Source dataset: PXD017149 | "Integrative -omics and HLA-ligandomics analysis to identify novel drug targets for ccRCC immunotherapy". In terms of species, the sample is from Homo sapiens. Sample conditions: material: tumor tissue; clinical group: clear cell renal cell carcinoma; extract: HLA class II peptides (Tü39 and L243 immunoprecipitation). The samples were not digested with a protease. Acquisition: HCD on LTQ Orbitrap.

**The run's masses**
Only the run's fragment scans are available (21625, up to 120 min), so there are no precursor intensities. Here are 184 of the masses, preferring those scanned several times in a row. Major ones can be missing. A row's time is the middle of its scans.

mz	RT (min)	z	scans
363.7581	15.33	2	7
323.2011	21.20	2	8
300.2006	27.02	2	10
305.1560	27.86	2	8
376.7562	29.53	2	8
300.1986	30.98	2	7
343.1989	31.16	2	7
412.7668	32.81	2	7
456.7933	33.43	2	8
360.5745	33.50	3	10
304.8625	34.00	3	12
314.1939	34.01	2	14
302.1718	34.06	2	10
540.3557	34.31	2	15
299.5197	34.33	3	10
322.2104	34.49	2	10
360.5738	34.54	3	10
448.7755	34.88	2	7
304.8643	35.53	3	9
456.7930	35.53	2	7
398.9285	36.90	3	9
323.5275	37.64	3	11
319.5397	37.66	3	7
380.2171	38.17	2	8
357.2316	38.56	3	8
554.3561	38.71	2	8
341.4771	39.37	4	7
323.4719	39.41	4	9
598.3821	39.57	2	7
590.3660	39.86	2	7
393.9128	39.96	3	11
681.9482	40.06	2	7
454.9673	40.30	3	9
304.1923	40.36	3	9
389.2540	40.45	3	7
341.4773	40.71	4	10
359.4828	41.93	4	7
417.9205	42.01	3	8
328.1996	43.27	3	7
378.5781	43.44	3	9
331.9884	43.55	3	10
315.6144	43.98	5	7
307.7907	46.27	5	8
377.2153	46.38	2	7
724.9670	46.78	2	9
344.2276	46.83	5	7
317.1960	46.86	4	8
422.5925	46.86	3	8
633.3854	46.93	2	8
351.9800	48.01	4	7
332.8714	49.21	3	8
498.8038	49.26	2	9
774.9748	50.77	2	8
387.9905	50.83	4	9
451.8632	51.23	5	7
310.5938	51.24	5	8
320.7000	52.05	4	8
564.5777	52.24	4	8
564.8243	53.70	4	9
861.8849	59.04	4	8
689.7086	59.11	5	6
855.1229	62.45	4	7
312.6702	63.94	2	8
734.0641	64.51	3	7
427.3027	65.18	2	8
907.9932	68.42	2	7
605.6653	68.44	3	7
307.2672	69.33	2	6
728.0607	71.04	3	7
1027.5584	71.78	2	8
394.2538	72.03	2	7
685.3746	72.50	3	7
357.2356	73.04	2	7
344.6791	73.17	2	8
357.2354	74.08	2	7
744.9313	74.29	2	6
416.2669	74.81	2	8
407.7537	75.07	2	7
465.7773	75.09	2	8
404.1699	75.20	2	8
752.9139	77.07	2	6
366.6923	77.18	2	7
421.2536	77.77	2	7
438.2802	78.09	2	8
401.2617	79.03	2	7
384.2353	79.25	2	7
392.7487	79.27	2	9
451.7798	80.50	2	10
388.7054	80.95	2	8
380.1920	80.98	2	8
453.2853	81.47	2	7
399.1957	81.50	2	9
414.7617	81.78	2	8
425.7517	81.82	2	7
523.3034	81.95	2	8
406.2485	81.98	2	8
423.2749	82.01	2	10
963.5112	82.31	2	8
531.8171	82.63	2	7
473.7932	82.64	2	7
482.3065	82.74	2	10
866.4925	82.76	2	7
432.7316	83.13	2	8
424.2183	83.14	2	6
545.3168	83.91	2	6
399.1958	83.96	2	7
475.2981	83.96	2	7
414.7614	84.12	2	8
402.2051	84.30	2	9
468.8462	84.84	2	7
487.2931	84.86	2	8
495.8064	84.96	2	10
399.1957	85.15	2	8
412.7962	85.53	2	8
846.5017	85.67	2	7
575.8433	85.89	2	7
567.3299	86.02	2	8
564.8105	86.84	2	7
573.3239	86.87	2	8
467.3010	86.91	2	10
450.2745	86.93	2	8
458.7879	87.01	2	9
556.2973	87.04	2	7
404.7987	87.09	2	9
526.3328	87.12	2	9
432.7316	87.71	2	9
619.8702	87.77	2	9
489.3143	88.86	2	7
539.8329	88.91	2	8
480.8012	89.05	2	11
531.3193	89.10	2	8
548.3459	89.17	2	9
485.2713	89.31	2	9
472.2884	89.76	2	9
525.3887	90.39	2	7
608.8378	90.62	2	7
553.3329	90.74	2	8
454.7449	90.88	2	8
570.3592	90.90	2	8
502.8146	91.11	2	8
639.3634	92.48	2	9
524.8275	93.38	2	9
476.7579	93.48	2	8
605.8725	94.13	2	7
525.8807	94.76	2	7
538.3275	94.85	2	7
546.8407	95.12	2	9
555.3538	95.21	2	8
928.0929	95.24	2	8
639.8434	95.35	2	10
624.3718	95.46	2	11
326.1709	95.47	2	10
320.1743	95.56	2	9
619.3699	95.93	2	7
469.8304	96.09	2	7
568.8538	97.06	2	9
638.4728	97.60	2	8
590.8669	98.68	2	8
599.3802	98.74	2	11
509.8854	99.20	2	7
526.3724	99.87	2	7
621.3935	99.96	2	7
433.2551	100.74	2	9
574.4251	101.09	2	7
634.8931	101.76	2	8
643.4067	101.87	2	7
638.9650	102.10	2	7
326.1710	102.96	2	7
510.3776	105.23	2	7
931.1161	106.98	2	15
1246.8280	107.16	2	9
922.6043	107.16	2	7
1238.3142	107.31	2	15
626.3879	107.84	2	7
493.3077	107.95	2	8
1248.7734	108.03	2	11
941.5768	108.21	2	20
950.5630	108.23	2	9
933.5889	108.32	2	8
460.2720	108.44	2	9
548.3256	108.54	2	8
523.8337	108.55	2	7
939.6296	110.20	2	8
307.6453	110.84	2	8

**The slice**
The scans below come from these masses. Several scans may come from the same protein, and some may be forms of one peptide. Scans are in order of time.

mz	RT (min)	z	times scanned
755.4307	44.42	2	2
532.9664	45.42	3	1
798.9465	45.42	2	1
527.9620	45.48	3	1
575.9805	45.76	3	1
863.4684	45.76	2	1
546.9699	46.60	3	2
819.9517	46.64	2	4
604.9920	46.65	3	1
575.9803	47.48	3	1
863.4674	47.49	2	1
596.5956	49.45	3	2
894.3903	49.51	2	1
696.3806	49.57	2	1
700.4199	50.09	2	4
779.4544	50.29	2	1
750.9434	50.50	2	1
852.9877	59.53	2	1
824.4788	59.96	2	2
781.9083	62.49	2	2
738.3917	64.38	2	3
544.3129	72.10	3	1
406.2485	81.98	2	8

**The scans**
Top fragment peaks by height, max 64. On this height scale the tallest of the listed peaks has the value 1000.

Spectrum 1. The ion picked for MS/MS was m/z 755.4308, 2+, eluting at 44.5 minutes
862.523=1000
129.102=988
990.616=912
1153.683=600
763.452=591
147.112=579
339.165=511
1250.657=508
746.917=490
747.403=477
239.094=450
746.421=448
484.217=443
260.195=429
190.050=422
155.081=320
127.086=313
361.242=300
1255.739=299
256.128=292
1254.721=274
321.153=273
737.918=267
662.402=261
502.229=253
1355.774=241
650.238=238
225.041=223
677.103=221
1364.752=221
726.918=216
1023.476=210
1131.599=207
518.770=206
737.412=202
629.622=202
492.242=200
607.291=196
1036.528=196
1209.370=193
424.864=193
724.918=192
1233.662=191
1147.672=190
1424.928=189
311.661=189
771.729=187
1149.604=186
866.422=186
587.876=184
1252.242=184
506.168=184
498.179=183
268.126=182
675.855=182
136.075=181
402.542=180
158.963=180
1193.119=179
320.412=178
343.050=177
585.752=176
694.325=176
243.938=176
Likeliest peptide: GPTTYKVTSTLTIK
Match confidence: 99%
Close rivals: nothing close
Source protein: Immunoglobulin heavy constant mu (IGHM, P01871) (or a close relative)
Assignments: 147.112 = y1 | 260.195 = y2 | 361.242 = y3 | 662.402 = y6 | 763.452 = y7 | 862.523 = y8 | 990.616 = y9 | 1153.683 = y10 | 1254.721 = y11 | 1355.774 = y12 | 726.918 = y13 2+ | 155.081 = b2 | 256.128 = b3 | 747.403 = b7 | 1036.528 = b10 | 518.770 = b10 2+ | 1149.604 = b11 | 1250.657 = b12 | 129.102 = y1-H2O | 339.165 = b4-H2O | 502.229 = b5-H2O | 1131.599 = b11-H2O | 127.086 = a2 | 746.421 = precursor-H2O 2+ | 746.917 = precursor-NH3 2+ | 136.075 = imm(Y) | 1255.739 = y11 M+1

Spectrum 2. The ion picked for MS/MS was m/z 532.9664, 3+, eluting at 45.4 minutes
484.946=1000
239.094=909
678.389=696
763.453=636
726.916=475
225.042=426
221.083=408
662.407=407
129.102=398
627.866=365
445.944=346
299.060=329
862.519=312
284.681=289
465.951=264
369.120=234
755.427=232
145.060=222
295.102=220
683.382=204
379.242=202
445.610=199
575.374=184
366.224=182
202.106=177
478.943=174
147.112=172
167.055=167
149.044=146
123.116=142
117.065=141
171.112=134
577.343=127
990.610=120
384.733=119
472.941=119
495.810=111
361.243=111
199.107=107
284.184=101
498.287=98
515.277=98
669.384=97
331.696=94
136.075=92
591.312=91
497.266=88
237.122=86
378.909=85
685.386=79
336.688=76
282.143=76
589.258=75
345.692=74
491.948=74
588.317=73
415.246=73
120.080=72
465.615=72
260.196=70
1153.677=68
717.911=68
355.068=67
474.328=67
Relative to scan 1, the neutral mass is about 87.03 Da heavier. The peaks in common include that scan's y2, y3, y6, y7, y8, y9, y10 and y13 2+.
Likeliest peptide: SGPTTYKVTSTLTIK
Match confidence: 99%
Close rivals: nothing close
Source protein: Immunoglobulin heavy constant mu (IGHM, P01871) (or a close relative)
Assignments: 147.112 = y1 | 260.196 = y2 | 361.243 = y3 | 474.328 = y4 | 575.374 = y5 | 662.407 = y6 | 763.453 = y7 | 862.519 = y8 | 990.610 = y9 | 495.810 = y9 2+ | 1153.677 = y10 | 577.343 = y10 2+ | 627.866 = y11 2+ | 678.389 = y12 2+ | 726.916 = y13 2+ | 484.946 = y13 3+ | 755.427 = y14 2+ | 145.060 = b2 | 129.102 = y1-H2O | 669.384 = y12-H2O 2+ | 717.911 = y13-H2O 2+ | 589.258 = b6-H2O | 117.065 = a2 | 591.312 = int(PTTYK) | 136.075 = imm(Y)

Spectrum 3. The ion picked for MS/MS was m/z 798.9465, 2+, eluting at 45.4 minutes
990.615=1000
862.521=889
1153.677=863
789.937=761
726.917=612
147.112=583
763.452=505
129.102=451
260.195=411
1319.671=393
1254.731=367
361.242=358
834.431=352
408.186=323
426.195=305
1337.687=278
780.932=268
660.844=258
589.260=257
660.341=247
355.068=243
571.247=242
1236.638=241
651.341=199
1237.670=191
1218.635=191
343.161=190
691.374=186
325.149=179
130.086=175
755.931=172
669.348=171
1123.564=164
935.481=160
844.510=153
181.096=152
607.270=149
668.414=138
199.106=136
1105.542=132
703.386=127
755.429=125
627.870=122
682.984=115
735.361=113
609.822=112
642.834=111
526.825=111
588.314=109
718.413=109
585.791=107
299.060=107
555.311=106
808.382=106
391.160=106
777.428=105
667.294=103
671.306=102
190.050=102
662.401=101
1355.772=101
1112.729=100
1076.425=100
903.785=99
Same neutral mass as scan 2, at another charge and at about the same time. Shared peaks include scan 2's y6, y7, y8, y9, y10, y11 2+, y13 2+ and y14 2+.
Likeliest peptide: SGPTTYKVTSTLTIK
Match confidence: 99%
Close rivals: nothing close
Source protein: Immunoglobulin heavy constant mu (IGHM, P01871) (or a close relative)
Assignments: 147.112 = y1 | 260.195 = y2 | 361.242 = y3 | 662.401 = y6 | 763.452 = y7 | 862.521 = y8 | 990.615 = y9 | 1153.677 = y10 | 1254.731 = y11 | 627.870 = y11 2+ | 1355.772 = y12 | 726.917 = y13 2+ | 755.429 = y14 2+ | 343.161 = b4 | 607.270 = b6 | 735.361 = b7 | 834.431 = b8 | 935.481 = b9 | 1123.564 = b11 | 1236.638 = b12 | 1337.687 = b13 | 669.348 = b13 2+ | 129.102 = y1-H2O | 130.086 = y1-NH3 | 844.510 = y8-H2O | 325.149 = b4-H2O | 426.195 = b5-H2O | 589.260 = b6-H2O | 1105.542 = b11-H2O | 1218.635 = b12-H2O | 609.822 = b12-H2O 2+ | 1319.671 = b13-H2O | 660.341 = b13-H2O 2+ | 789.937 = precursor-H2O 2+ | 181.096 = int(PT-H2O) | 199.106 = int(PT) | 660.844 = b13-H2O 2+ M+1 | 755.931 = y14 2+ M+1

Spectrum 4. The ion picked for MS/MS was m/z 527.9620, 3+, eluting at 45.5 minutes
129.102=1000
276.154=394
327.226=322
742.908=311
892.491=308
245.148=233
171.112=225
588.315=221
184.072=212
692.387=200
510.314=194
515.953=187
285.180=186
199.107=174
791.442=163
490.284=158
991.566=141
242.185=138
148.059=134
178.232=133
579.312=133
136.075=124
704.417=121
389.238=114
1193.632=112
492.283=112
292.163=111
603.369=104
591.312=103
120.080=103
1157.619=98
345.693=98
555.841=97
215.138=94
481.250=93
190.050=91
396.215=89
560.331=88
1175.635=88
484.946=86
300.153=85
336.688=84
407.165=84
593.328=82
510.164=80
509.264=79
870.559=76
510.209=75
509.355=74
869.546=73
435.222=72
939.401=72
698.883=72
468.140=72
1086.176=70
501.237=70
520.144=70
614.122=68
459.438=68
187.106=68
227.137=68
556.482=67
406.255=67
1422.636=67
Likeliest peptide: PTTYKVTSTLTIKE
Match confidence: 99%
Close rivals: nothing close
Source protein: Immunoglobulin heavy constant mu (IGHM, P01871) (or a close relative)
Assignments: 148.059 = y1 | 276.154 = y2 | 389.238 = y3 | 490.284 = y4 | 603.369 = y5 | 704.417 = y6 | 892.491 = y8 | 991.566 = y9 | 560.331 = y10 2+ | 692.387 = y12 2+ | 742.908 = y13 2+ | 199.107 = b2 | 300.153 = b3 | 591.312 = b5 | 345.693 = b6 2+ | 396.215 = b7 2+ | 1193.632 = b11 | 336.688 = b6-H2O 2+ | 481.250 = b9-H2O 2+ | 1175.635 = b11-H2O | 588.315 = b11-H2O 2+ | 171.112 = a2 | 791.442 = precursor 2+ | 215.138 = int(TL) | 242.185 = int(IK) | 292.163 = int(YK) | 492.283 = int(TYKV) | 136.075 = imm(Y)

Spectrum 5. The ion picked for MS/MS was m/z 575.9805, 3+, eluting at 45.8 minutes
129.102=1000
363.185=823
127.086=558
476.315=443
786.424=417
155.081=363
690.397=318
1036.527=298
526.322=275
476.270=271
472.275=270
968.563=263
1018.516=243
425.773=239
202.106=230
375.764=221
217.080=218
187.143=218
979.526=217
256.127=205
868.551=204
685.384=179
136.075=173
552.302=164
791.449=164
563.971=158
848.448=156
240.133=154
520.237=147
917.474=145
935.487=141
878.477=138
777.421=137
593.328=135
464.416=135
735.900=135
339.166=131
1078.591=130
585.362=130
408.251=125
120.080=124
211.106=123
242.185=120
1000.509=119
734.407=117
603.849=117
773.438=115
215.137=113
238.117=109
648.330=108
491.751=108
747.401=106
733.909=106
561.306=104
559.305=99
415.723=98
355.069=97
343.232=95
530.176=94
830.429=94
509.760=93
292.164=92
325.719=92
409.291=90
Against scan 1, the neutral mass is about 216.07 Da heavier. Shared peaks include that scan's b2, b3, b7 and b10. Moved by the same mass: that scan's y1 to 363.185 (y3 here), y2 to 476.270 (y4 here), y6 to 878.477 (y8 here), y7 to 979.526 (y9 here), y8 to 1078.591 (y10 here).
Likeliest peptide: GPTTYKVTSTLTIKES
Match confidence: 99%
Close rivals: nothing close
Source protein: Immunoglobulin heavy constant mu (IGHM, P01871) (or a close relative)
Assignments: 363.185 = y3 | 476.270 = y4 | 690.397 = y6 | 791.449 = y7 | 878.477 = y8 | 979.526 = y9 | 1078.591 = y10 | 603.849 = y11 2+ | 685.384 = y12 2+ | 735.900 = y13 2+ | 786.424 = y14 2+ | 155.081 = b2 | 256.127 = b3 | 520.237 = b5 | 648.330 = b6 | 747.401 = b7 | 848.448 = b8 | 935.487 = b9 | 1036.527 = b10 | 217.080 = y2-H2O | 559.305 = y5-H2O | 773.438 = y7-H2O | 777.421 = y14-H2O 2+ | 238.117 = b3-H2O | 339.166 = b4-H2O | 830.429 = b8-H2O | 415.723 = b8-H2O 2+ | 917.474 = b9-H2O | 1018.516 = b10-H2O | 509.760 = b10-H2O 2+ | 127.086 = a2 | 187.143 = int(TL-CO) | 215.137 = int(TL) | 242.185 = int(IK) | 292.164 = int(YK) | 343.232 = int(TIK) | 472.275 = int(TIKE) | 136.075 = imm(Y)

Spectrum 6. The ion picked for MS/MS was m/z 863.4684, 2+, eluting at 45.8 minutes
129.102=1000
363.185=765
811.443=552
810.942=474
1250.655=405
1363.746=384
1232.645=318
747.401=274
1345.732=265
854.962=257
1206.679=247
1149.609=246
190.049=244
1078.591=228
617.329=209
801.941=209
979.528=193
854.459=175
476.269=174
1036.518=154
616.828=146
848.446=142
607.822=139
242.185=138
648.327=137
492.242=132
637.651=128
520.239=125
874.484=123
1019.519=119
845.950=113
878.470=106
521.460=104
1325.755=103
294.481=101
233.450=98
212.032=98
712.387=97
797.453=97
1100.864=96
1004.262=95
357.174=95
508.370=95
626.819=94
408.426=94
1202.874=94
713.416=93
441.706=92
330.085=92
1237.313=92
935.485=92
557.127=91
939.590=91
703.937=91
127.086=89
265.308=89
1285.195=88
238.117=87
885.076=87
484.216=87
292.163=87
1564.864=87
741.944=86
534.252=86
The same neutral mass as scan 5, in a different charge state and at about the same time. Shared peaks include scan 5's b8, b9, b10, y3, y4, y8, y9 and y10.
Likeliest peptide: GPTTYKVTSTLTIKES
Match confidence: 99%
Close rivals: nothing close
Source protein: Immunoglobulin heavy constant mu (IGHM, P01871) (or a close relative)
Assignments: 363.185 = y3 | 476.269 = y4 | 878.470 = y8 | 979.528 = y9 | 1078.591 = y10 | 1206.679 = y11 | 357.174 = b4 | 520.239 = b5 | 648.327 = b6 | 747.401 = b7 | 848.446 = b8 | 935.485 = b9 | 1036.518 = b10 | 1149.609 = b11 | 1250.655 = b12 | 1363.746 = b13 | 810.942 = b15 2+ | 238.117 = b3-H2O | 1232.645 = b12-H2O | 616.828 = b12-H2O 2+ | 1345.732 = b13-H2O | 801.941 = b15-H2O 2+ | 127.086 = a2 | 492.242 = a5 | 854.459 = precursor-H2O 2+ | 242.185 = int(IK) | 292.163 = int(YK) | 617.329 = b12-H2O 2+ M+1 | 811.443 = b15 2+ M+1 | 854.962 = precursor-H2O 2+ M+1

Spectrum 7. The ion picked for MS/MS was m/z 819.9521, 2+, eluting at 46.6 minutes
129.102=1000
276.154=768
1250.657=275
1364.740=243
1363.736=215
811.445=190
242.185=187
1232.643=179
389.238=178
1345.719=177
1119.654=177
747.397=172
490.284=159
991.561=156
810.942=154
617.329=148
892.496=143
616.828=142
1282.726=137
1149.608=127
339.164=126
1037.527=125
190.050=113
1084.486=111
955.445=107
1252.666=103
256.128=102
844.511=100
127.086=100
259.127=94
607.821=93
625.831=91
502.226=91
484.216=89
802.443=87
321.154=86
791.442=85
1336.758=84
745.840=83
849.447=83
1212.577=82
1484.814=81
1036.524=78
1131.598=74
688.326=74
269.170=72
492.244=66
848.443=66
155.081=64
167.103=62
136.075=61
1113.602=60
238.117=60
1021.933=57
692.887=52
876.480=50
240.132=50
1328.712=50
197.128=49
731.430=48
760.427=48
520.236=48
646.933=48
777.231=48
Against scan 4, this peptide measures about 57.03 Da heavier. Shared peaks include that scan's y2, y3, y4, y8 and y9. Moved by the same mass: that scan's b2 to 256.128 (b3 here), b11 to 1250.657 (b12 here).
Likeliest peptide: GPTTYKVTSTLTIKE
Match confidence: 99%
Close rivals: nothing close
Source protein: Immunoglobulin heavy constant mu (IGHM, P01871) (or a close relative)
Assignments: 276.154 = y2 | 389.238 = y3 | 490.284 = y4 | 791.442 = y7 | 892.496 = y8 | 991.561 = y9 | 1119.654 = y10 | 1282.726 = y11 | 1484.814 = y13 | 155.081 = b2 | 256.128 = b3 | 520.236 = b5 | 747.397 = b7 | 848.443 = b8 | 1036.524 = b10 | 1149.608 = b11 | 1250.657 = b12 | 625.831 = b12 2+ | 1363.736 = b13 | 259.127 = y2-NH3 | 238.117 = b3-H2O | 339.164 = b4-H2O | 502.226 = b5-H2O | 1131.598 = b11-H2O | 1232.643 = b12-H2O | 616.828 = b12-H2O 2+ | 1345.719 = b13-H2O | 127.086 = a2 | 492.244 = a5 | 810.942 = precursor-H2O 2+ | 242.185 = int(IK) | 136.075 = imm(Y) | 617.329 = b12-H2O 2+ M+1 | 811.445 = precursor-H2O 2+ M+1 | 1364.740 = b13 M+1

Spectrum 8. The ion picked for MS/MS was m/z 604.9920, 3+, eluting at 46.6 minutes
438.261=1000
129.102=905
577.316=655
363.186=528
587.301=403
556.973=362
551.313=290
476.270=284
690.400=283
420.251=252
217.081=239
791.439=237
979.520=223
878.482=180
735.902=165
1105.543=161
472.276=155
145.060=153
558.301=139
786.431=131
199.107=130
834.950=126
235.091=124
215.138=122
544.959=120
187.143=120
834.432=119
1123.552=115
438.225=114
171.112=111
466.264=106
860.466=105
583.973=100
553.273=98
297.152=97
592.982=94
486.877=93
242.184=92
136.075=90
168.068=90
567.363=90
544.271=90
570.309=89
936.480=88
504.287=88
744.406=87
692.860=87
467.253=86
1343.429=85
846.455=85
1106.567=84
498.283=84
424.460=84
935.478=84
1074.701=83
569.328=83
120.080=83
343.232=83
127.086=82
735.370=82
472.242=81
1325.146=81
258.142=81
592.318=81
Compared with scan 6, this peptide measures about 87.03 Da heavier. Recurring here: scan 6's y3, y4, y8 and y9. Shifted by that mass: scan 6's b6 to 735.370 (b7 here), b7 to 834.432 (b8 here), b8 to 935.478 (b9 here), b10 to 1123.552 (b11 here).
Likeliest peptide: SGPTTYKVTSTLTIKES
Match confidence: 99%
Close rivals: nothing close
Source protein: Immunoglobulin heavy constant mu (IGHM, P01871) (or a close relative)
Assignments: 235.091 = y2 | 363.186 = y3 | 476.270 = y4 | 577.316 = y5 | 690.400 = y6 | 791.439 = y7 | 878.482 = y8 | 979.520 = y9 | 735.902 = y13 2+ | 786.431 = y14 2+ | 834.950 = y15 2+ | 556.973 = y15 3+ | 145.060 = b2 | 735.370 = b7 | 834.432 = b8 | 935.478 = b9 | 1123.552 = b11 | 217.081 = y2-H2O | 860.466 = y8-H2O | 1105.543 = b11-H2O | 553.273 = b11-H2O 2+ | 343.232 = int(TIK) | 472.276 = int(TIKE) | 136.075 = imm(Y) | 936.480 = b9 M+1

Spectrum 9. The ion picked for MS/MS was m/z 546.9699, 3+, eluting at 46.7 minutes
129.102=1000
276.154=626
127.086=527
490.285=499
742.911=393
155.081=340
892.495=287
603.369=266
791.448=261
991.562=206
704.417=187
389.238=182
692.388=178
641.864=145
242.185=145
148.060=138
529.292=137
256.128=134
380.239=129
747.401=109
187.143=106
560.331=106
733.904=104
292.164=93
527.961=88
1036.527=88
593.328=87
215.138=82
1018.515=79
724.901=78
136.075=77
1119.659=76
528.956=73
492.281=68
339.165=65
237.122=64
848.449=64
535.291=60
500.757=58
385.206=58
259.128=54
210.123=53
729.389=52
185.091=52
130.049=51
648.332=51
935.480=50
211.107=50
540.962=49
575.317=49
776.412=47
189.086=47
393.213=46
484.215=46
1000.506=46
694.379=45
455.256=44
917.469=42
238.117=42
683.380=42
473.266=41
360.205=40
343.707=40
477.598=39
Same neutral mass as scan 7, at another charge and at about the same time. The peaks in common include scan 7's b10, y2, y3, y4, y7, y8, y9 and y10.
Likeliest peptide: GPTTYKVTSTLTIKE
Match confidence: 99%
Close rivals: nothing close
Source protein: Immunoglobulin heavy constant mu (IGHM, P01871) (or a close relative)
Assignments: 148.060 = y1 | 276.154 = y2 | 389.238 = y3 | 490.285 = y4 | 603.369 = y5 | 704.417 = y6 | 791.448 = y7 | 892.495 = y8 | 991.562 = y9 | 1119.659 = y10 | 560.331 = y10 2+ | 641.864 = y11 2+ | 692.388 = y12 2+ | 742.911 = y13 2+ | 527.961 = y14 3+ | 155.081 = b2 | 256.128 = b3 | 648.332 = b6 | 747.401 = b7 | 848.449 = b8 | 935.480 = b9 | 1036.527 = b10 | 130.049 = y1-H2O | 259.128 = y2-NH3 | 343.707 = y6-H2O 2+ | 683.380 = y12-H2O 2+ | 733.904 = y13-H2O 2+ | 238.117 = b3-H2O | 339.165 = b4-H2O | 729.389 = b7-H2O | 917.469 = b9-H2O | 1018.515 = b10-H2O | 127.086 = a2 | 540.962 = precursor-H2O 3+ | 187.143 = int(TL-CO) | 189.086 = int(TS) | 215.138 = int(TL) | 242.185 = int(IK) | 292.164 = int(YK) | 393.213 = int(TYK) | 492.281 = int(TYKV) | 136.075 = imm(Y)

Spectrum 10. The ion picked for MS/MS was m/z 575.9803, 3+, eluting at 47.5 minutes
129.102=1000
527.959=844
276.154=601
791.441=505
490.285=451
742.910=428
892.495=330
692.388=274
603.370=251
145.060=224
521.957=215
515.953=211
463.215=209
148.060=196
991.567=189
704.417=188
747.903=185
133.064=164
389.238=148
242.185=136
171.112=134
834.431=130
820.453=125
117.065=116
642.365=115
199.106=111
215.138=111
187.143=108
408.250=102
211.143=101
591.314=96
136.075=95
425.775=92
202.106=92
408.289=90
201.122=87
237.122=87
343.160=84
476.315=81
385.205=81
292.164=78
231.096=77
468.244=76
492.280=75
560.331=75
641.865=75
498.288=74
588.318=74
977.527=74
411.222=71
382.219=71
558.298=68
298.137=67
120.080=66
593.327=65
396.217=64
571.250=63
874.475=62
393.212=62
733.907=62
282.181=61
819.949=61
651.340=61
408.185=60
Compared with scan 7, the neutral mass is about 87.03 Da heavier. Recurring here: scan 7's y2, y3, y4, y7, y8 and y9. Shifted by that mass: scan 7's b3 to 343.160 (b4 here), b7 to 834.431 (b8 here).
Likeliest peptide: SGPTTYKVTSTLTIKE
Match confidence: 99%
Close rivals: nothing close
Source protein: Immunoglobulin heavy constant mu (IGHM, P01871) (or a close relative)
Assignments: 148.060 = y1 | 276.154 = y2 | 389.238 = y3 | 490.285 = y4 | 603.370 = y5 | 704.417 = y6 | 791.441 = y7 | 892.495 = y8 | 991.567 = y9 | 560.331 = y10 2+ | 641.865 = y11 2+ | 692.388 = y12 2+ | 742.910 = y13 2+ | 527.959 = y14 3+ | 819.949 = y15 2+ | 145.060 = b2 | 343.160 = b4 | 834.431 = b8 | 468.244 = b9 2+ | 733.907 = y13-H2O 2+ | 117.065 = a2 | 171.112 = int(PT-CO) | 187.143 = int(TL-CO) | 199.106 = int(PT) | 201.122 = int(VT) | 215.138 = int(TL) | 242.185 = int(IK) | 292.164 = int(YK) | 393.212 = int(TYK) | 463.215 = int(PTTY) | 492.280 = int(TYKV) | 591.314 = int(PTTYK) | 136.075 = imm(Y) | 642.365 = y11 2+ M+1

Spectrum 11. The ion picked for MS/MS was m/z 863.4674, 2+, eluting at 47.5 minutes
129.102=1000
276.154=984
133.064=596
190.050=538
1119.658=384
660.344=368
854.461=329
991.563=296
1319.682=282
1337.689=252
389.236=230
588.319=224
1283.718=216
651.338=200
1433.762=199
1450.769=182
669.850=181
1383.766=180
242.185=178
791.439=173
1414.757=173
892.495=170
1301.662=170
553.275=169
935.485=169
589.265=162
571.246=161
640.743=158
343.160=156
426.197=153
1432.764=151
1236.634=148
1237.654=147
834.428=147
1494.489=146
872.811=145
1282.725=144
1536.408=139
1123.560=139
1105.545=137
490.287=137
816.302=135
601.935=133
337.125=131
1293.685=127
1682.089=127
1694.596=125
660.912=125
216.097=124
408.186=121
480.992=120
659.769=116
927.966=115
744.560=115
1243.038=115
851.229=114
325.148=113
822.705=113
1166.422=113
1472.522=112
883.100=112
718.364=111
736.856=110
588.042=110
Same neutral mass as scan 10, at another charge and at about the same time. Recurring here: that scan's b4, b8, y2, y3, y4, y7, y8 and y9.
Likeliest peptide: SGPTTYKVTSTLTIKE
Match confidence: 99%
Close rivals: nothing close
Source protein: Immunoglobulin heavy constant mu (IGHM, P01871) (or a close relative)
Assignments: 276.154 = y2 | 389.236 = y3 | 490.287 = y4 | 791.439 = y7 | 892.495 = y8 | 991.563 = y9 | 1119.658 = y10 | 1282.725 = y11 | 1383.766 = y12 | 343.160 = b4 | 834.428 = b8 | 935.485 = b9 | 1123.560 = b11 | 1236.634 = b12 | 1337.689 = b13 | 1450.769 = b14 | 325.148 = b4-H2O | 426.197 = b5-H2O | 589.265 = b6-H2O | 1105.545 = b11-H2O | 553.275 = b11-H2O 2+ | 1319.682 = b13-H2O | 660.344 = b13-H2O 2+ | 1432.764 = b14-H2O | 1433.762 = b14-NH3 | 854.461 = precursor-H2O 2+ | 242.185 = int(IK) | 1237.654 = b12 M+1 | 1283.718 = y11 M+1

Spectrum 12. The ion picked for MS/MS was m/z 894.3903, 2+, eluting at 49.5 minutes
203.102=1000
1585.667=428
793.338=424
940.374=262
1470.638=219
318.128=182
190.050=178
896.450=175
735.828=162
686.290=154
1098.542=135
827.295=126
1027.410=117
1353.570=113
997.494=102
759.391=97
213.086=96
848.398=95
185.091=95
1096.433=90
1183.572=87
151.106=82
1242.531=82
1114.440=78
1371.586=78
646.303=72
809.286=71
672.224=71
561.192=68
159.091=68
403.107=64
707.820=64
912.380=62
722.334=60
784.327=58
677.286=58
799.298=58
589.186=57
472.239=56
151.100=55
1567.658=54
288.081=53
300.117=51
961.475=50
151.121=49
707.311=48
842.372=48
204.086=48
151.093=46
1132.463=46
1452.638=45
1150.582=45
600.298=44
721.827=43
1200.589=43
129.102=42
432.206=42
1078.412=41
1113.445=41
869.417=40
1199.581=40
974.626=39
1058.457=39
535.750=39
Likeliest peptide: GDDDWTHLSSKEVDPS
Match confidence: 99%
Close rivals: nothing close
Source protein: Sequestosome-1 (SQSTM1, Q13501)
Assignments: 203.102 = y2 | 318.128 = y3 | 848.398 = y8 | 961.475 = y9 | 1098.542 = y10 | 1199.581 = y11 | 600.298 = y11 2+ | 288.081 = b3 | 403.107 = b4 | 589.186 = b5 | 827.295 = b7 | 940.374 = b8 | 1027.410 = b9 | 1114.440 = b10 | 1242.531 = b11 | 1371.586 = b12 | 686.290 = b12 2+ | 1470.638 = b13 | 735.828 = b13 2+ | 1585.667 = b14 | 793.338 = b14 2+ | 185.091 = y2-H2O | 300.117 = y3-H2O | 472.239 = y9-H2O 2+ | 672.224 = b6-H2O | 809.286 = b7-H2O | 1096.433 = b10-H2O | 1353.570 = b12-H2O | 677.286 = b12-H2O 2+ | 1452.638 = b13-H2O | 1567.658 = b14-H2O | 784.327 = b14-H2O 2+ | 561.192 = a5 | 799.298 = a7 | 912.380 = a8 | 213.086 = int(DP) | 432.206 = int(SSKE) | 159.091 = imm(W) | 1200.589 = y11 M+1

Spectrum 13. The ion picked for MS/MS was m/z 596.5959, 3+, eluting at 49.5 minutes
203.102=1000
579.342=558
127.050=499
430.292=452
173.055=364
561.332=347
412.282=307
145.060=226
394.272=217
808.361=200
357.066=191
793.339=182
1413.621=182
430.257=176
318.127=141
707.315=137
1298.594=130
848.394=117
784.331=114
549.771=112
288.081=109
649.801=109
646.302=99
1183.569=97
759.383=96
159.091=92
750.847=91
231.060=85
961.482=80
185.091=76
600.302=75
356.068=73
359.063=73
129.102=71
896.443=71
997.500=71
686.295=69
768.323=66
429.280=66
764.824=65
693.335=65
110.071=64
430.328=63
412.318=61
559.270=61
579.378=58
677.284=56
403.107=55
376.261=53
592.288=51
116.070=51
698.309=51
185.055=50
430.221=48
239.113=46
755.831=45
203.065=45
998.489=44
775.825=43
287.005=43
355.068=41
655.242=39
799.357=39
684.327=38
Same neutral mass as scan 12, at another charge and at about the same time. The peaks in common include that scan's b4, b12 2+, b14 2+, y2, y3, y8, y9 and y11 2+.
Likeliest peptide: GDDDWTHLSSKEVDPS
Match confidence: 99%
Close rivals: nothing close
Source protein: Sequestosome-1 (SQSTM1, Q13501)
Assignments: 203.102 = y2 | 318.127 = y3 | 848.394 = y8 | 961.482 = y9 | 549.771 = y10 2+ | 600.302 = y11 2+ | 693.335 = y12 2+ | 750.847 = y13 2+ | 808.361 = y14 2+ | 173.055 = b2 | 288.081 = b3 | 403.107 = b4 | 686.295 = b12 2+ | 793.339 = b14 2+ | 185.091 = y2-H2O | 684.327 = y12-H2O 2+ | 799.357 = y14-H2O 2+ | 677.284 = b12-H2O 2+ | 784.331 = b14-H2O 2+ | 145.060 = a2 | 110.071 = imm(H) | 159.091 = imm(W)

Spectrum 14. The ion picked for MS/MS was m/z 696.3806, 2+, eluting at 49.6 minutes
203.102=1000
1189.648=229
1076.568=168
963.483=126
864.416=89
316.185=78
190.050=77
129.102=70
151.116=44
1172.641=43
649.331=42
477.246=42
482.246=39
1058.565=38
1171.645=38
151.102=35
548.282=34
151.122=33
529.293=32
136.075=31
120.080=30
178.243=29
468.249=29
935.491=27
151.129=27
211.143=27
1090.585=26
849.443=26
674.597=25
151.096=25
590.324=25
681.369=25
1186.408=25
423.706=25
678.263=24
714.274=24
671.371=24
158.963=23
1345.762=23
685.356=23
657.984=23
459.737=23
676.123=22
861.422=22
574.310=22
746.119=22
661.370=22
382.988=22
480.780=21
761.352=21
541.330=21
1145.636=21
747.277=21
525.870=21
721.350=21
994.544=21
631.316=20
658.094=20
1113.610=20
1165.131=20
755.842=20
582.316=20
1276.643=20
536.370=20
Likeliest peptide: GGKYAATSQVLLPS
Match confidence: 99%
Close rivals: nothing close
Source protein: Immunoglobulin heavy constant mu (IGHM, P01871) (or a close relative)
Assignments: 203.102 = y2 | 316.185 = y3 | 477.246 = b5 | 548.282 = b6 | 649.331 = b7 | 864.416 = b9 | 963.483 = b10 | 482.246 = b10 2+ | 1076.568 = b11 | 1189.648 = b12 | 631.316 = b7-H2O | 423.706 = b9-H2O 2+ | 1058.565 = b11-H2O | 1171.645 = b12-H2O | 935.491 = a10 | 211.143 = int(LP) | 136.075 = imm(Y) | 1172.641 = b12-H2O M+1

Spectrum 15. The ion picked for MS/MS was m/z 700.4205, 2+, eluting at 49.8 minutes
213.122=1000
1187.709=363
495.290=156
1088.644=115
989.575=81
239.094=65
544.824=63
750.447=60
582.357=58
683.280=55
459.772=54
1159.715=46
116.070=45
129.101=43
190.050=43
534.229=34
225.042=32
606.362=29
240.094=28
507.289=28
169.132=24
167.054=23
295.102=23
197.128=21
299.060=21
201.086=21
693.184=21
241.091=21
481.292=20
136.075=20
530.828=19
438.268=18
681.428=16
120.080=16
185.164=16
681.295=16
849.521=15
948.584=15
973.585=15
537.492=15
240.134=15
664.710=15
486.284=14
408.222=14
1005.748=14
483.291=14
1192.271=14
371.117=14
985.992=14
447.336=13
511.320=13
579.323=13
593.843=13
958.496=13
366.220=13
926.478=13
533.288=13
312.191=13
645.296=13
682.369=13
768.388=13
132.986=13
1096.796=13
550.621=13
Likeliest peptide: VPSKVAPAPAAVVPP
Match confidence: 99%
Close rivals: nothing close
Source protein: Dihydrolipoyllysine-residue acetyltransferase component of pyruvate dehydrogenase complex, mitochondrial (DLAT, P10515)
Assignments: 116.070 = y1 | 213.122 = y2 | 312.191 = y3 | 197.128 = b2 | 511.320 = b5 | 582.357 = b6 | 750.447 = b8 | 459.772 = b10 2+ | 989.575 = b11 | 495.290 = b11 2+ | 1088.644 = b12 | 544.824 = b12 2+ | 1187.709 = b13 | 593.843 = y13-NH3 2+ | 486.284 = b11-H2O 2+ | 169.132 = a2 | 1159.715 = a13 | 240.134 = int(APA) | 408.222 = int(PAPAA) | 438.268 = int(PAAVV) | 483.291 = int(PSKVA) | 507.289 = int(PAPAAV)

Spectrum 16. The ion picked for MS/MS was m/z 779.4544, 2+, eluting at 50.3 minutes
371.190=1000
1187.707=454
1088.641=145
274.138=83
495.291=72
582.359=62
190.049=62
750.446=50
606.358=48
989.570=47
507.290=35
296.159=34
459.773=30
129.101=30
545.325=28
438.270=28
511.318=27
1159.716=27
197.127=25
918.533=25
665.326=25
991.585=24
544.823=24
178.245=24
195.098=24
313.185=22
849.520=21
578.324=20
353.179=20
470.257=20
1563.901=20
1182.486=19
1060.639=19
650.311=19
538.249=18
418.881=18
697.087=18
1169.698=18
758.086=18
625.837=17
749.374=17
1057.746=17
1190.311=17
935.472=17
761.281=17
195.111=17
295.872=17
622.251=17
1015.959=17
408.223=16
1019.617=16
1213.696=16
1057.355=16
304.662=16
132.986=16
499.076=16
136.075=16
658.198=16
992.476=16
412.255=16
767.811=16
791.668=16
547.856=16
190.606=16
Relative to scan 15, this peptide measures about 158.07 Da heavier. The peaks in common include scan 15's b6, b8, b10 2+, b11, b11 2+, b12, b12 2+ and b13. Shifted by that mass: that scan's y1 to 274.138 (y3 here), y2 to 371.190 (y4 here), y3 to 470.257 (y5 here).
Likeliest peptide: VPSKVAPAPAAVVPPTG
Match confidence: 99%
Close rivals: nothing close
Source protein: Dihydrolipoyllysine-residue acetyltransferase component of pyruvate dehydrogenase complex, mitochondrial (DLAT, P10515)
Assignments: 274.138 = y3 | 371.190 = y4 | 470.257 = y5 | 197.127 = b2 | 412.255 = b4 | 511.318 = b5 | 582.359 = b6 | 750.446 = b8 | 918.533 = b10 | 459.773 = b10 2+ | 989.570 = b11 | 495.291 = b11 2+ | 1088.641 = b12 | 544.823 = b12 2+ | 1187.707 = b13 | 353.179 = y4-H2O | 1169.698 = b13-H2O | 1060.639 = a12 | 1159.716 = a13 | 195.111 = int(PP) | 296.159 = int(PPT) | 313.185 = int(PSK) | 408.223 = int(PAPAA) | 438.270 = int(PAAVV) | 507.290 = int(PAPAAV) | 545.325 = b12 2+ M+1

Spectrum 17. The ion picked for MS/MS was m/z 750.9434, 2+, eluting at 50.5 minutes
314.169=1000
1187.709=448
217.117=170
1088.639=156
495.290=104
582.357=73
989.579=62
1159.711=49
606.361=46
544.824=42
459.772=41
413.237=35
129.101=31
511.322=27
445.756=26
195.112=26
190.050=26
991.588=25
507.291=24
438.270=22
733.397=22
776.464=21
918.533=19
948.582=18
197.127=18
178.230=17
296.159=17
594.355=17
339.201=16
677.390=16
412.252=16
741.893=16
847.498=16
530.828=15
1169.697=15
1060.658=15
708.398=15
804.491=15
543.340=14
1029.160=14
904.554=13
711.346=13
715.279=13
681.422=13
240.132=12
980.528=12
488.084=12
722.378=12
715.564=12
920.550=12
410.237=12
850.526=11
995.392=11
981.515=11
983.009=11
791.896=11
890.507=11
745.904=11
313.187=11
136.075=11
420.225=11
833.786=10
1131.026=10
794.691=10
Compared with scan 16, the neutral mass is about 57.02 Da lighter. Shared peaks include that scan's b6, b10, b10 2+, b11, b11 2+, b12, b12 2+ and b13. Shifted by that mass: scan 16's y3 to 217.117 (y2 here), y4 to 314.169 (y3 here), y5 to 413.237 (y4 here).
Likeliest peptide: VPSKVAPAPAAVVPPT
Match confidence: 99%
Close rivals: nothing close
Source protein: Dihydrolipoyllysine-residue acetyltransferase component of pyruvate dehydrogenase complex, mitochondrial (DLAT, P10515)
Assignments: 217.117 = y2 | 314.169 = y3 | 413.237 = y4 | 197.127 = b2 | 412.252 = b4 | 511.322 = b5 | 582.357 = b6 | 847.498 = b9 | 918.533 = b10 | 459.772 = b10 2+ | 989.579 = b11 | 495.290 = b11 2+ | 1088.639 = b12 | 544.824 = b12 2+ | 1187.709 = b13 | 594.355 = b13 2+ | 296.159 = y3-H2O | 1169.697 = b13-H2O | 1060.658 = a12 | 1159.711 = a13 | 195.112 = int(PP) | 240.132 = int(APA) | 313.187 = int(PSK) | 339.201 = int(VAPA) | 438.270 = int(PAAVV) | 507.291 = int(PAPAAV)

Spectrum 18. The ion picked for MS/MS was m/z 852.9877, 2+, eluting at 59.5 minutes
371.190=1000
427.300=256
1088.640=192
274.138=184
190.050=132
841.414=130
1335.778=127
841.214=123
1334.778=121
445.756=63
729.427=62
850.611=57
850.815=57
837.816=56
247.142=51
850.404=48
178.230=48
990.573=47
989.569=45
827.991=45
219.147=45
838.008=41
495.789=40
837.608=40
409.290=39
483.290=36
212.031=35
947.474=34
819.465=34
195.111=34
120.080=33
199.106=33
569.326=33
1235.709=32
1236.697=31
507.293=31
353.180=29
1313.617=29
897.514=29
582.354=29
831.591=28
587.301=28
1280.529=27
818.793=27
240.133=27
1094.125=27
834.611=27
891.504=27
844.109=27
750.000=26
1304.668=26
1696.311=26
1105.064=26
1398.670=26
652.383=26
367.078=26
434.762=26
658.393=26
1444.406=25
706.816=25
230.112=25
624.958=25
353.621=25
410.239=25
Relative to scan 16, this peptide measures about 147.07 Da heavier. The peaks in common include scan 16's y3 and y4. Moved by the same mass: that scan's b5 to 658.393 (b6 here), b6 to 729.427 (b7 here), b8 to 897.514 (b9 here), b12 to 1235.709 (b13 here), b13 to 1334.778 (b14 here).
Likeliest peptide: FVPSKVAPAPAAVVPPTG
Match confidence: 90%
Close rivals: nothing close
Source protein: Dihydrolipoyllysine-residue acetyltransferase component of pyruvate dehydrogenase complex, mitochondrial (DLAT, P10515)
Assignments: 274.138 = y3 | 371.190 = y4 | 569.326 = y6 | 247.142 = b2 | 658.393 = b6 | 729.427 = b7 | 897.514 = b9 | 1235.709 = b13 | 1334.778 = b14 | 353.180 = y4-H2O | 219.147 = a2 | 240.133 = int(APA) | 483.290 = int(PSKVA) | 507.293 = int(PAPAAV) | 120.080 = imm(F) | 1236.697 = b13 M+1 | 1335.778 = b14 M+1

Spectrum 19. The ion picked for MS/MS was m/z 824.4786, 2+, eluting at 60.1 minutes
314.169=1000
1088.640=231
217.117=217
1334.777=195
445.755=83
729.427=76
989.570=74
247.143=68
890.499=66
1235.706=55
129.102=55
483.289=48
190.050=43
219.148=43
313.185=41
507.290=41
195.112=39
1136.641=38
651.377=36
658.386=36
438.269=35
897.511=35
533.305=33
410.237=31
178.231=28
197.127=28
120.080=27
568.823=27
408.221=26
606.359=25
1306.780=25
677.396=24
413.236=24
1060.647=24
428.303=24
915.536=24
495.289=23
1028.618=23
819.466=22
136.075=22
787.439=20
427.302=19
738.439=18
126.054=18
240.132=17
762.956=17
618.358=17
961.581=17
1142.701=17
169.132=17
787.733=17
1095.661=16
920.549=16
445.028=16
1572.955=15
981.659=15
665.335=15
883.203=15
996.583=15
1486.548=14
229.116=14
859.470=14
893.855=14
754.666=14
Compared with scan 18, this peptide measures about 57.02 Da lighter. The peaks in common include scan 18's b2, b6, b7, b9, b13 and b14. Moved by the same mass: scan 18's y3 to 217.117 (y2 here), y4 to 314.169 (y3 here).
Likeliest peptide: FVPSKVAPAPAAVVPPT
Match confidence: 99%
Close rivals: nothing close
Source protein: Dihydrolipoyllysine-residue acetyltransferase component of pyruvate dehydrogenase complex, mitochondrial (DLAT, P10515)
Assignments: 217.117 = y2 | 314.169 = y3 | 413.236 = y4 | 247.143 = b2 | 658.386 = b6 | 729.427 = b7 | 897.511 = b9 | 533.305 = b11 2+ | 1136.641 = b12 | 568.823 = b12 2+ | 1235.706 = b13 | 618.358 = b13 2+ | 1334.777 = b14 | 219.148 = a2 | 1306.780 = a14 | 169.132 = int(VP-CO) | 195.112 = int(PP) | 197.127 = int(VP) | 240.132 = int(APA) | 313.185 = int(PSK) | 408.221 = int(PAPAA) | 438.269 = int(PAAVV) | 483.289 = int(PSKVA) | 507.290 = int(PAPAAV) | 120.080 = imm(F)

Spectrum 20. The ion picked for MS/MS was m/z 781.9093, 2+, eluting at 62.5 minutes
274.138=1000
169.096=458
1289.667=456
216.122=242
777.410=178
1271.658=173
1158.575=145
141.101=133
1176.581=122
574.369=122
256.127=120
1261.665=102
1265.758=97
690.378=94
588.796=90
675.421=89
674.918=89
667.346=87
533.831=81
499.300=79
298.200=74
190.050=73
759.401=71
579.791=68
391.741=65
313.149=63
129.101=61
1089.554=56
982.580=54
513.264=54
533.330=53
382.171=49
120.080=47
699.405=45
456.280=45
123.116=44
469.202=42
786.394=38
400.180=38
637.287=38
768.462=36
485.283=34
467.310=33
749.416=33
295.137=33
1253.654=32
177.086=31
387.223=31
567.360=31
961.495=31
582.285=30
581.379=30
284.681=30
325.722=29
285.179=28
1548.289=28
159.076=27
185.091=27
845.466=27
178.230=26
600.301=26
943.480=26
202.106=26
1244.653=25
Likeliest peptide: KVDLSFSPSQSLPAS
Match confidence: 99%
Close rivals: nothing close
Source protein: Alpha-2-macroglobulin (A2M, P01023)
Assignments: 177.086 = y2 | 274.138 = y3 | 387.223 = y4 | 786.394 = y8 | 456.280 = b4 | 690.378 = b6 | 777.410 = b7 | 961.495 = b9 | 1089.554 = b10 | 1176.581 = b11 | 588.796 = b11 2+ | 1289.667 = b12 | 159.076 = y2-H2O | 256.127 = y3-H2O | 759.401 = b7-H2O | 943.480 = b9-H2O | 1158.575 = b11-H2O | 579.791 = b11-H2O 2+ | 1271.658 = b12-H2O | 749.416 = a7 | 1261.665 = a12 | 141.101 = int(PA-CO) | 169.096 = int(PA) | 185.091 = int(SP) | 295.137 = int(PSQ-H2O) | 313.149 = int(PSQ) | 400.180 = int(SPSQ) | 513.264 = int(PSQSL) | 120.080 = imm(F)

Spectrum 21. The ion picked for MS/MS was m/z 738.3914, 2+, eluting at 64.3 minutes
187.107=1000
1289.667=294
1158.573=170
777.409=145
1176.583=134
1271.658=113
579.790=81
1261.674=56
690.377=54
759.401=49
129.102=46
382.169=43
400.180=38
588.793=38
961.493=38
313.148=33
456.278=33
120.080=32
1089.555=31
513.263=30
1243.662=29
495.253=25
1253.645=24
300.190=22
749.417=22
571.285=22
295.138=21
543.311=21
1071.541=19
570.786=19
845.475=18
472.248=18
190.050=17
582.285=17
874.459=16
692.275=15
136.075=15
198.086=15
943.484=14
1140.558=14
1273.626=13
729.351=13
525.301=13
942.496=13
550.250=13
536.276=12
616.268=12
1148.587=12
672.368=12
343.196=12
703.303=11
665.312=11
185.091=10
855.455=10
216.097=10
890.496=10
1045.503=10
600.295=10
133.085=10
Compared with scan 20, the neutral mass is about 87.04 Da lighter. The peaks in common include scan 20's b4, b6, b7, b9, b10, b11, b11 2+ and b12. Shifted by that mass: scan 20's y3 to 187.107 (y2 here), y4 to 300.190 (y3 here).
Likeliest peptide: KVDLSFSPSQSLPA
Match confidence: 99%
Close rivals: nothing close
Source protein: Alpha-2-macroglobulin (A2M, P01023)
Assignments: 187.107 = y2 | 300.190 = y3 | 343.196 = b3 | 456.278 = b4 | 543.311 = b5 | 690.377 = b6 | 777.409 = b7 | 874.459 = b8 | 961.493 = b9 | 1089.555 = b10 | 1176.583 = b11 | 588.793 = b11 2+ | 1289.667 = b12 | 525.301 = b5-H2O | 672.368 = b6-H2O | 759.401 = b7-H2O | 943.484 = b9-H2O | 472.248 = b9-H2O 2+ | 1071.541 = b10-H2O | 536.276 = b10-H2O 2+ | 1158.573 = b11-H2O | 579.790 = b11-H2O 2+ | 1271.658 = b12-H2O | 749.417 = a7 | 1148.587 = a11 | 1261.674 = a12 | 185.091 = int(SP) | 198.086 = int(SQ-H2O) | 216.097 = int(SQ) | 295.138 = int(PSQ-H2O) | 313.148 = int(PSQ) | 400.180 = int(SPSQ) | 513.263 = int(PSQSL) | 120.080 = imm(F)

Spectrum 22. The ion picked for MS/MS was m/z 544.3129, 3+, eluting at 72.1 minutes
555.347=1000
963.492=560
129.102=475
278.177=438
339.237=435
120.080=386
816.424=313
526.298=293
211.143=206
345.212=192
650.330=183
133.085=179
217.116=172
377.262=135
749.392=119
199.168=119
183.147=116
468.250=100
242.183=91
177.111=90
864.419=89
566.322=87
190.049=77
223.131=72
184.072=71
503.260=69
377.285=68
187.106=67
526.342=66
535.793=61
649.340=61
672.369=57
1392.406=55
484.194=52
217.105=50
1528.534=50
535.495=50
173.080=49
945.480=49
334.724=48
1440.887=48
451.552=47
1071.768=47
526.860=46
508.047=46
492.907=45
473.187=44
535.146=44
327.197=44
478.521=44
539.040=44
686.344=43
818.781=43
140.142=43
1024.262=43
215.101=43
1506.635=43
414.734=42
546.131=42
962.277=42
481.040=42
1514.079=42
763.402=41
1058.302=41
Likeliest peptide: VDVKMVSGFIPLKPT
Match confidence: 99%
Close rivals: nothing close
Source protein: Alpha-2-macroglobulin (A2M, P01023) (or a close relative)
Assignments: 217.116 = y2 | 345.212 = y3 | 555.347 = y5 | 278.177 = y5 2+ | 215.101 = b2 | 672.369 = b6 | 816.424 = b8 | 963.492 = b9 | 327.197 = y3-H2O | 945.480 = b9-H2O | 187.106 = a2 | 183.147 = int(IP-CO) | 211.143 = int(IP) | 242.183 = int(LK) | 339.237 = int(PLK) | 120.080 = imm(F)

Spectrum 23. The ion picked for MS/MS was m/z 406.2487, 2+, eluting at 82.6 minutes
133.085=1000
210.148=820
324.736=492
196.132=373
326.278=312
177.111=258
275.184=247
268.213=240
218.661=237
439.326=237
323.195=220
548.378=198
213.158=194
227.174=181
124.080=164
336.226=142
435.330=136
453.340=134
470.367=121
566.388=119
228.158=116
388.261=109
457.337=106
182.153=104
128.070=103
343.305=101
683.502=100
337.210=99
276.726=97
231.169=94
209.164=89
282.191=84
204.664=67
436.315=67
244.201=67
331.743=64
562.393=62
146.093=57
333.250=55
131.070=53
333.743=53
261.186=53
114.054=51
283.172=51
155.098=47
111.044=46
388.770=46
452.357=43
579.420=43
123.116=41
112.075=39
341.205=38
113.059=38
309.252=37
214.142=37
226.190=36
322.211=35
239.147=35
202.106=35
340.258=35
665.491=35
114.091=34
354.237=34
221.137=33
Likeliest peptide: unknown

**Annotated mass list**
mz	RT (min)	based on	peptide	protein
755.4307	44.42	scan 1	GPTTYKVTSTLTIK	IGHM (or a close relative)
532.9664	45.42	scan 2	SGPTTYKVTSTLTIK	IGHM (or a close relative)
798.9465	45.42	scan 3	SGPTTYKVTSTLTIK	IGHM (or a close relative)
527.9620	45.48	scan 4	PTTYKVTSTLTIKE	IGHM (or a close relative)
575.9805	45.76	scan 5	GPTTYKVTSTLTIKES	IGHM (or a close relative)
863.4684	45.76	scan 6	GPTTYKVTSTLTIKES	IGHM (or a close relative)
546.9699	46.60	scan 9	GPTTYKVTSTLTIKE	IGHM (or a close relative)
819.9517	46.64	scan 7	GPTTYKVTSTLTIKE	IGHM (or a close relative)
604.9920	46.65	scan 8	SGPTTYKVTSTLTIKES	IGHM (or a close relative)
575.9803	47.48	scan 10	SGPTTYKVTSTLTIKE	IGHM (or a close relative)
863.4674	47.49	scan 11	SGPTTYKVTSTLTIKE	IGHM (or a close relative)
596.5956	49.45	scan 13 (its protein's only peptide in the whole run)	GDDDWTHLSSKEVDPS	SQSTM1 (rests on one peptide)
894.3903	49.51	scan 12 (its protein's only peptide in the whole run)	GDDDWTHLSSKEVDPS	SQSTM1 (rests on one peptide)
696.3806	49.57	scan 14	GGKYAATSQVLLPS	IGHM (or a close relative)
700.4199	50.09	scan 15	VPSKVAPAPAAVVPP	DLAT
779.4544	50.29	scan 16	VPSKVAPAPAAVVPPTG	DLAT
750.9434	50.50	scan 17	VPSKVAPAPAAVVPPT	DLAT
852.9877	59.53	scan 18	FVPSKVAPAPAAVVPPTG	DLAT
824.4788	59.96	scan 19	FVPSKVAPAPAAVVPPT	DLAT
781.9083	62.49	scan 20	KVDLSFSPSQSLPAS	A2M
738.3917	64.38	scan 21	KVDLSFSPSQSLPA	A2M
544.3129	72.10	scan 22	VDVKMVSGFIPLKPT	A2M (or a close relative)
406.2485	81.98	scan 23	probably an ethoxylated polymer, in a series 44.026 Da apart in neutral mass	-

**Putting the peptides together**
- Scans 1, 2, 3, 4, 5, 6, 7, 8, 9, 10, 11 and 14: 8 peptides of Immunoglobulin heavy constant mu (IGHM, P01871). These scans cover residues 62-75 and 171-187 of its 474 residues. Each could also come from a close relative.
- Scans 15, 16, 17, 18 and 19: 5 peptides of Dihydrolipoyllysine-residue acetyltransferase component of pyruvate dehydrogenase complex, mitochondrial (DLAT, P10515). These scans cover residues 392-409 of its 647 residues.
- Scans 20, 21 and 22: 3 peptides of Alpha-2-macroglobulin (A2M, P01023). These scans cover residues 567-581 and 1381-1395 of its 1474 residues. 1 of the peptides could also come from a close relative.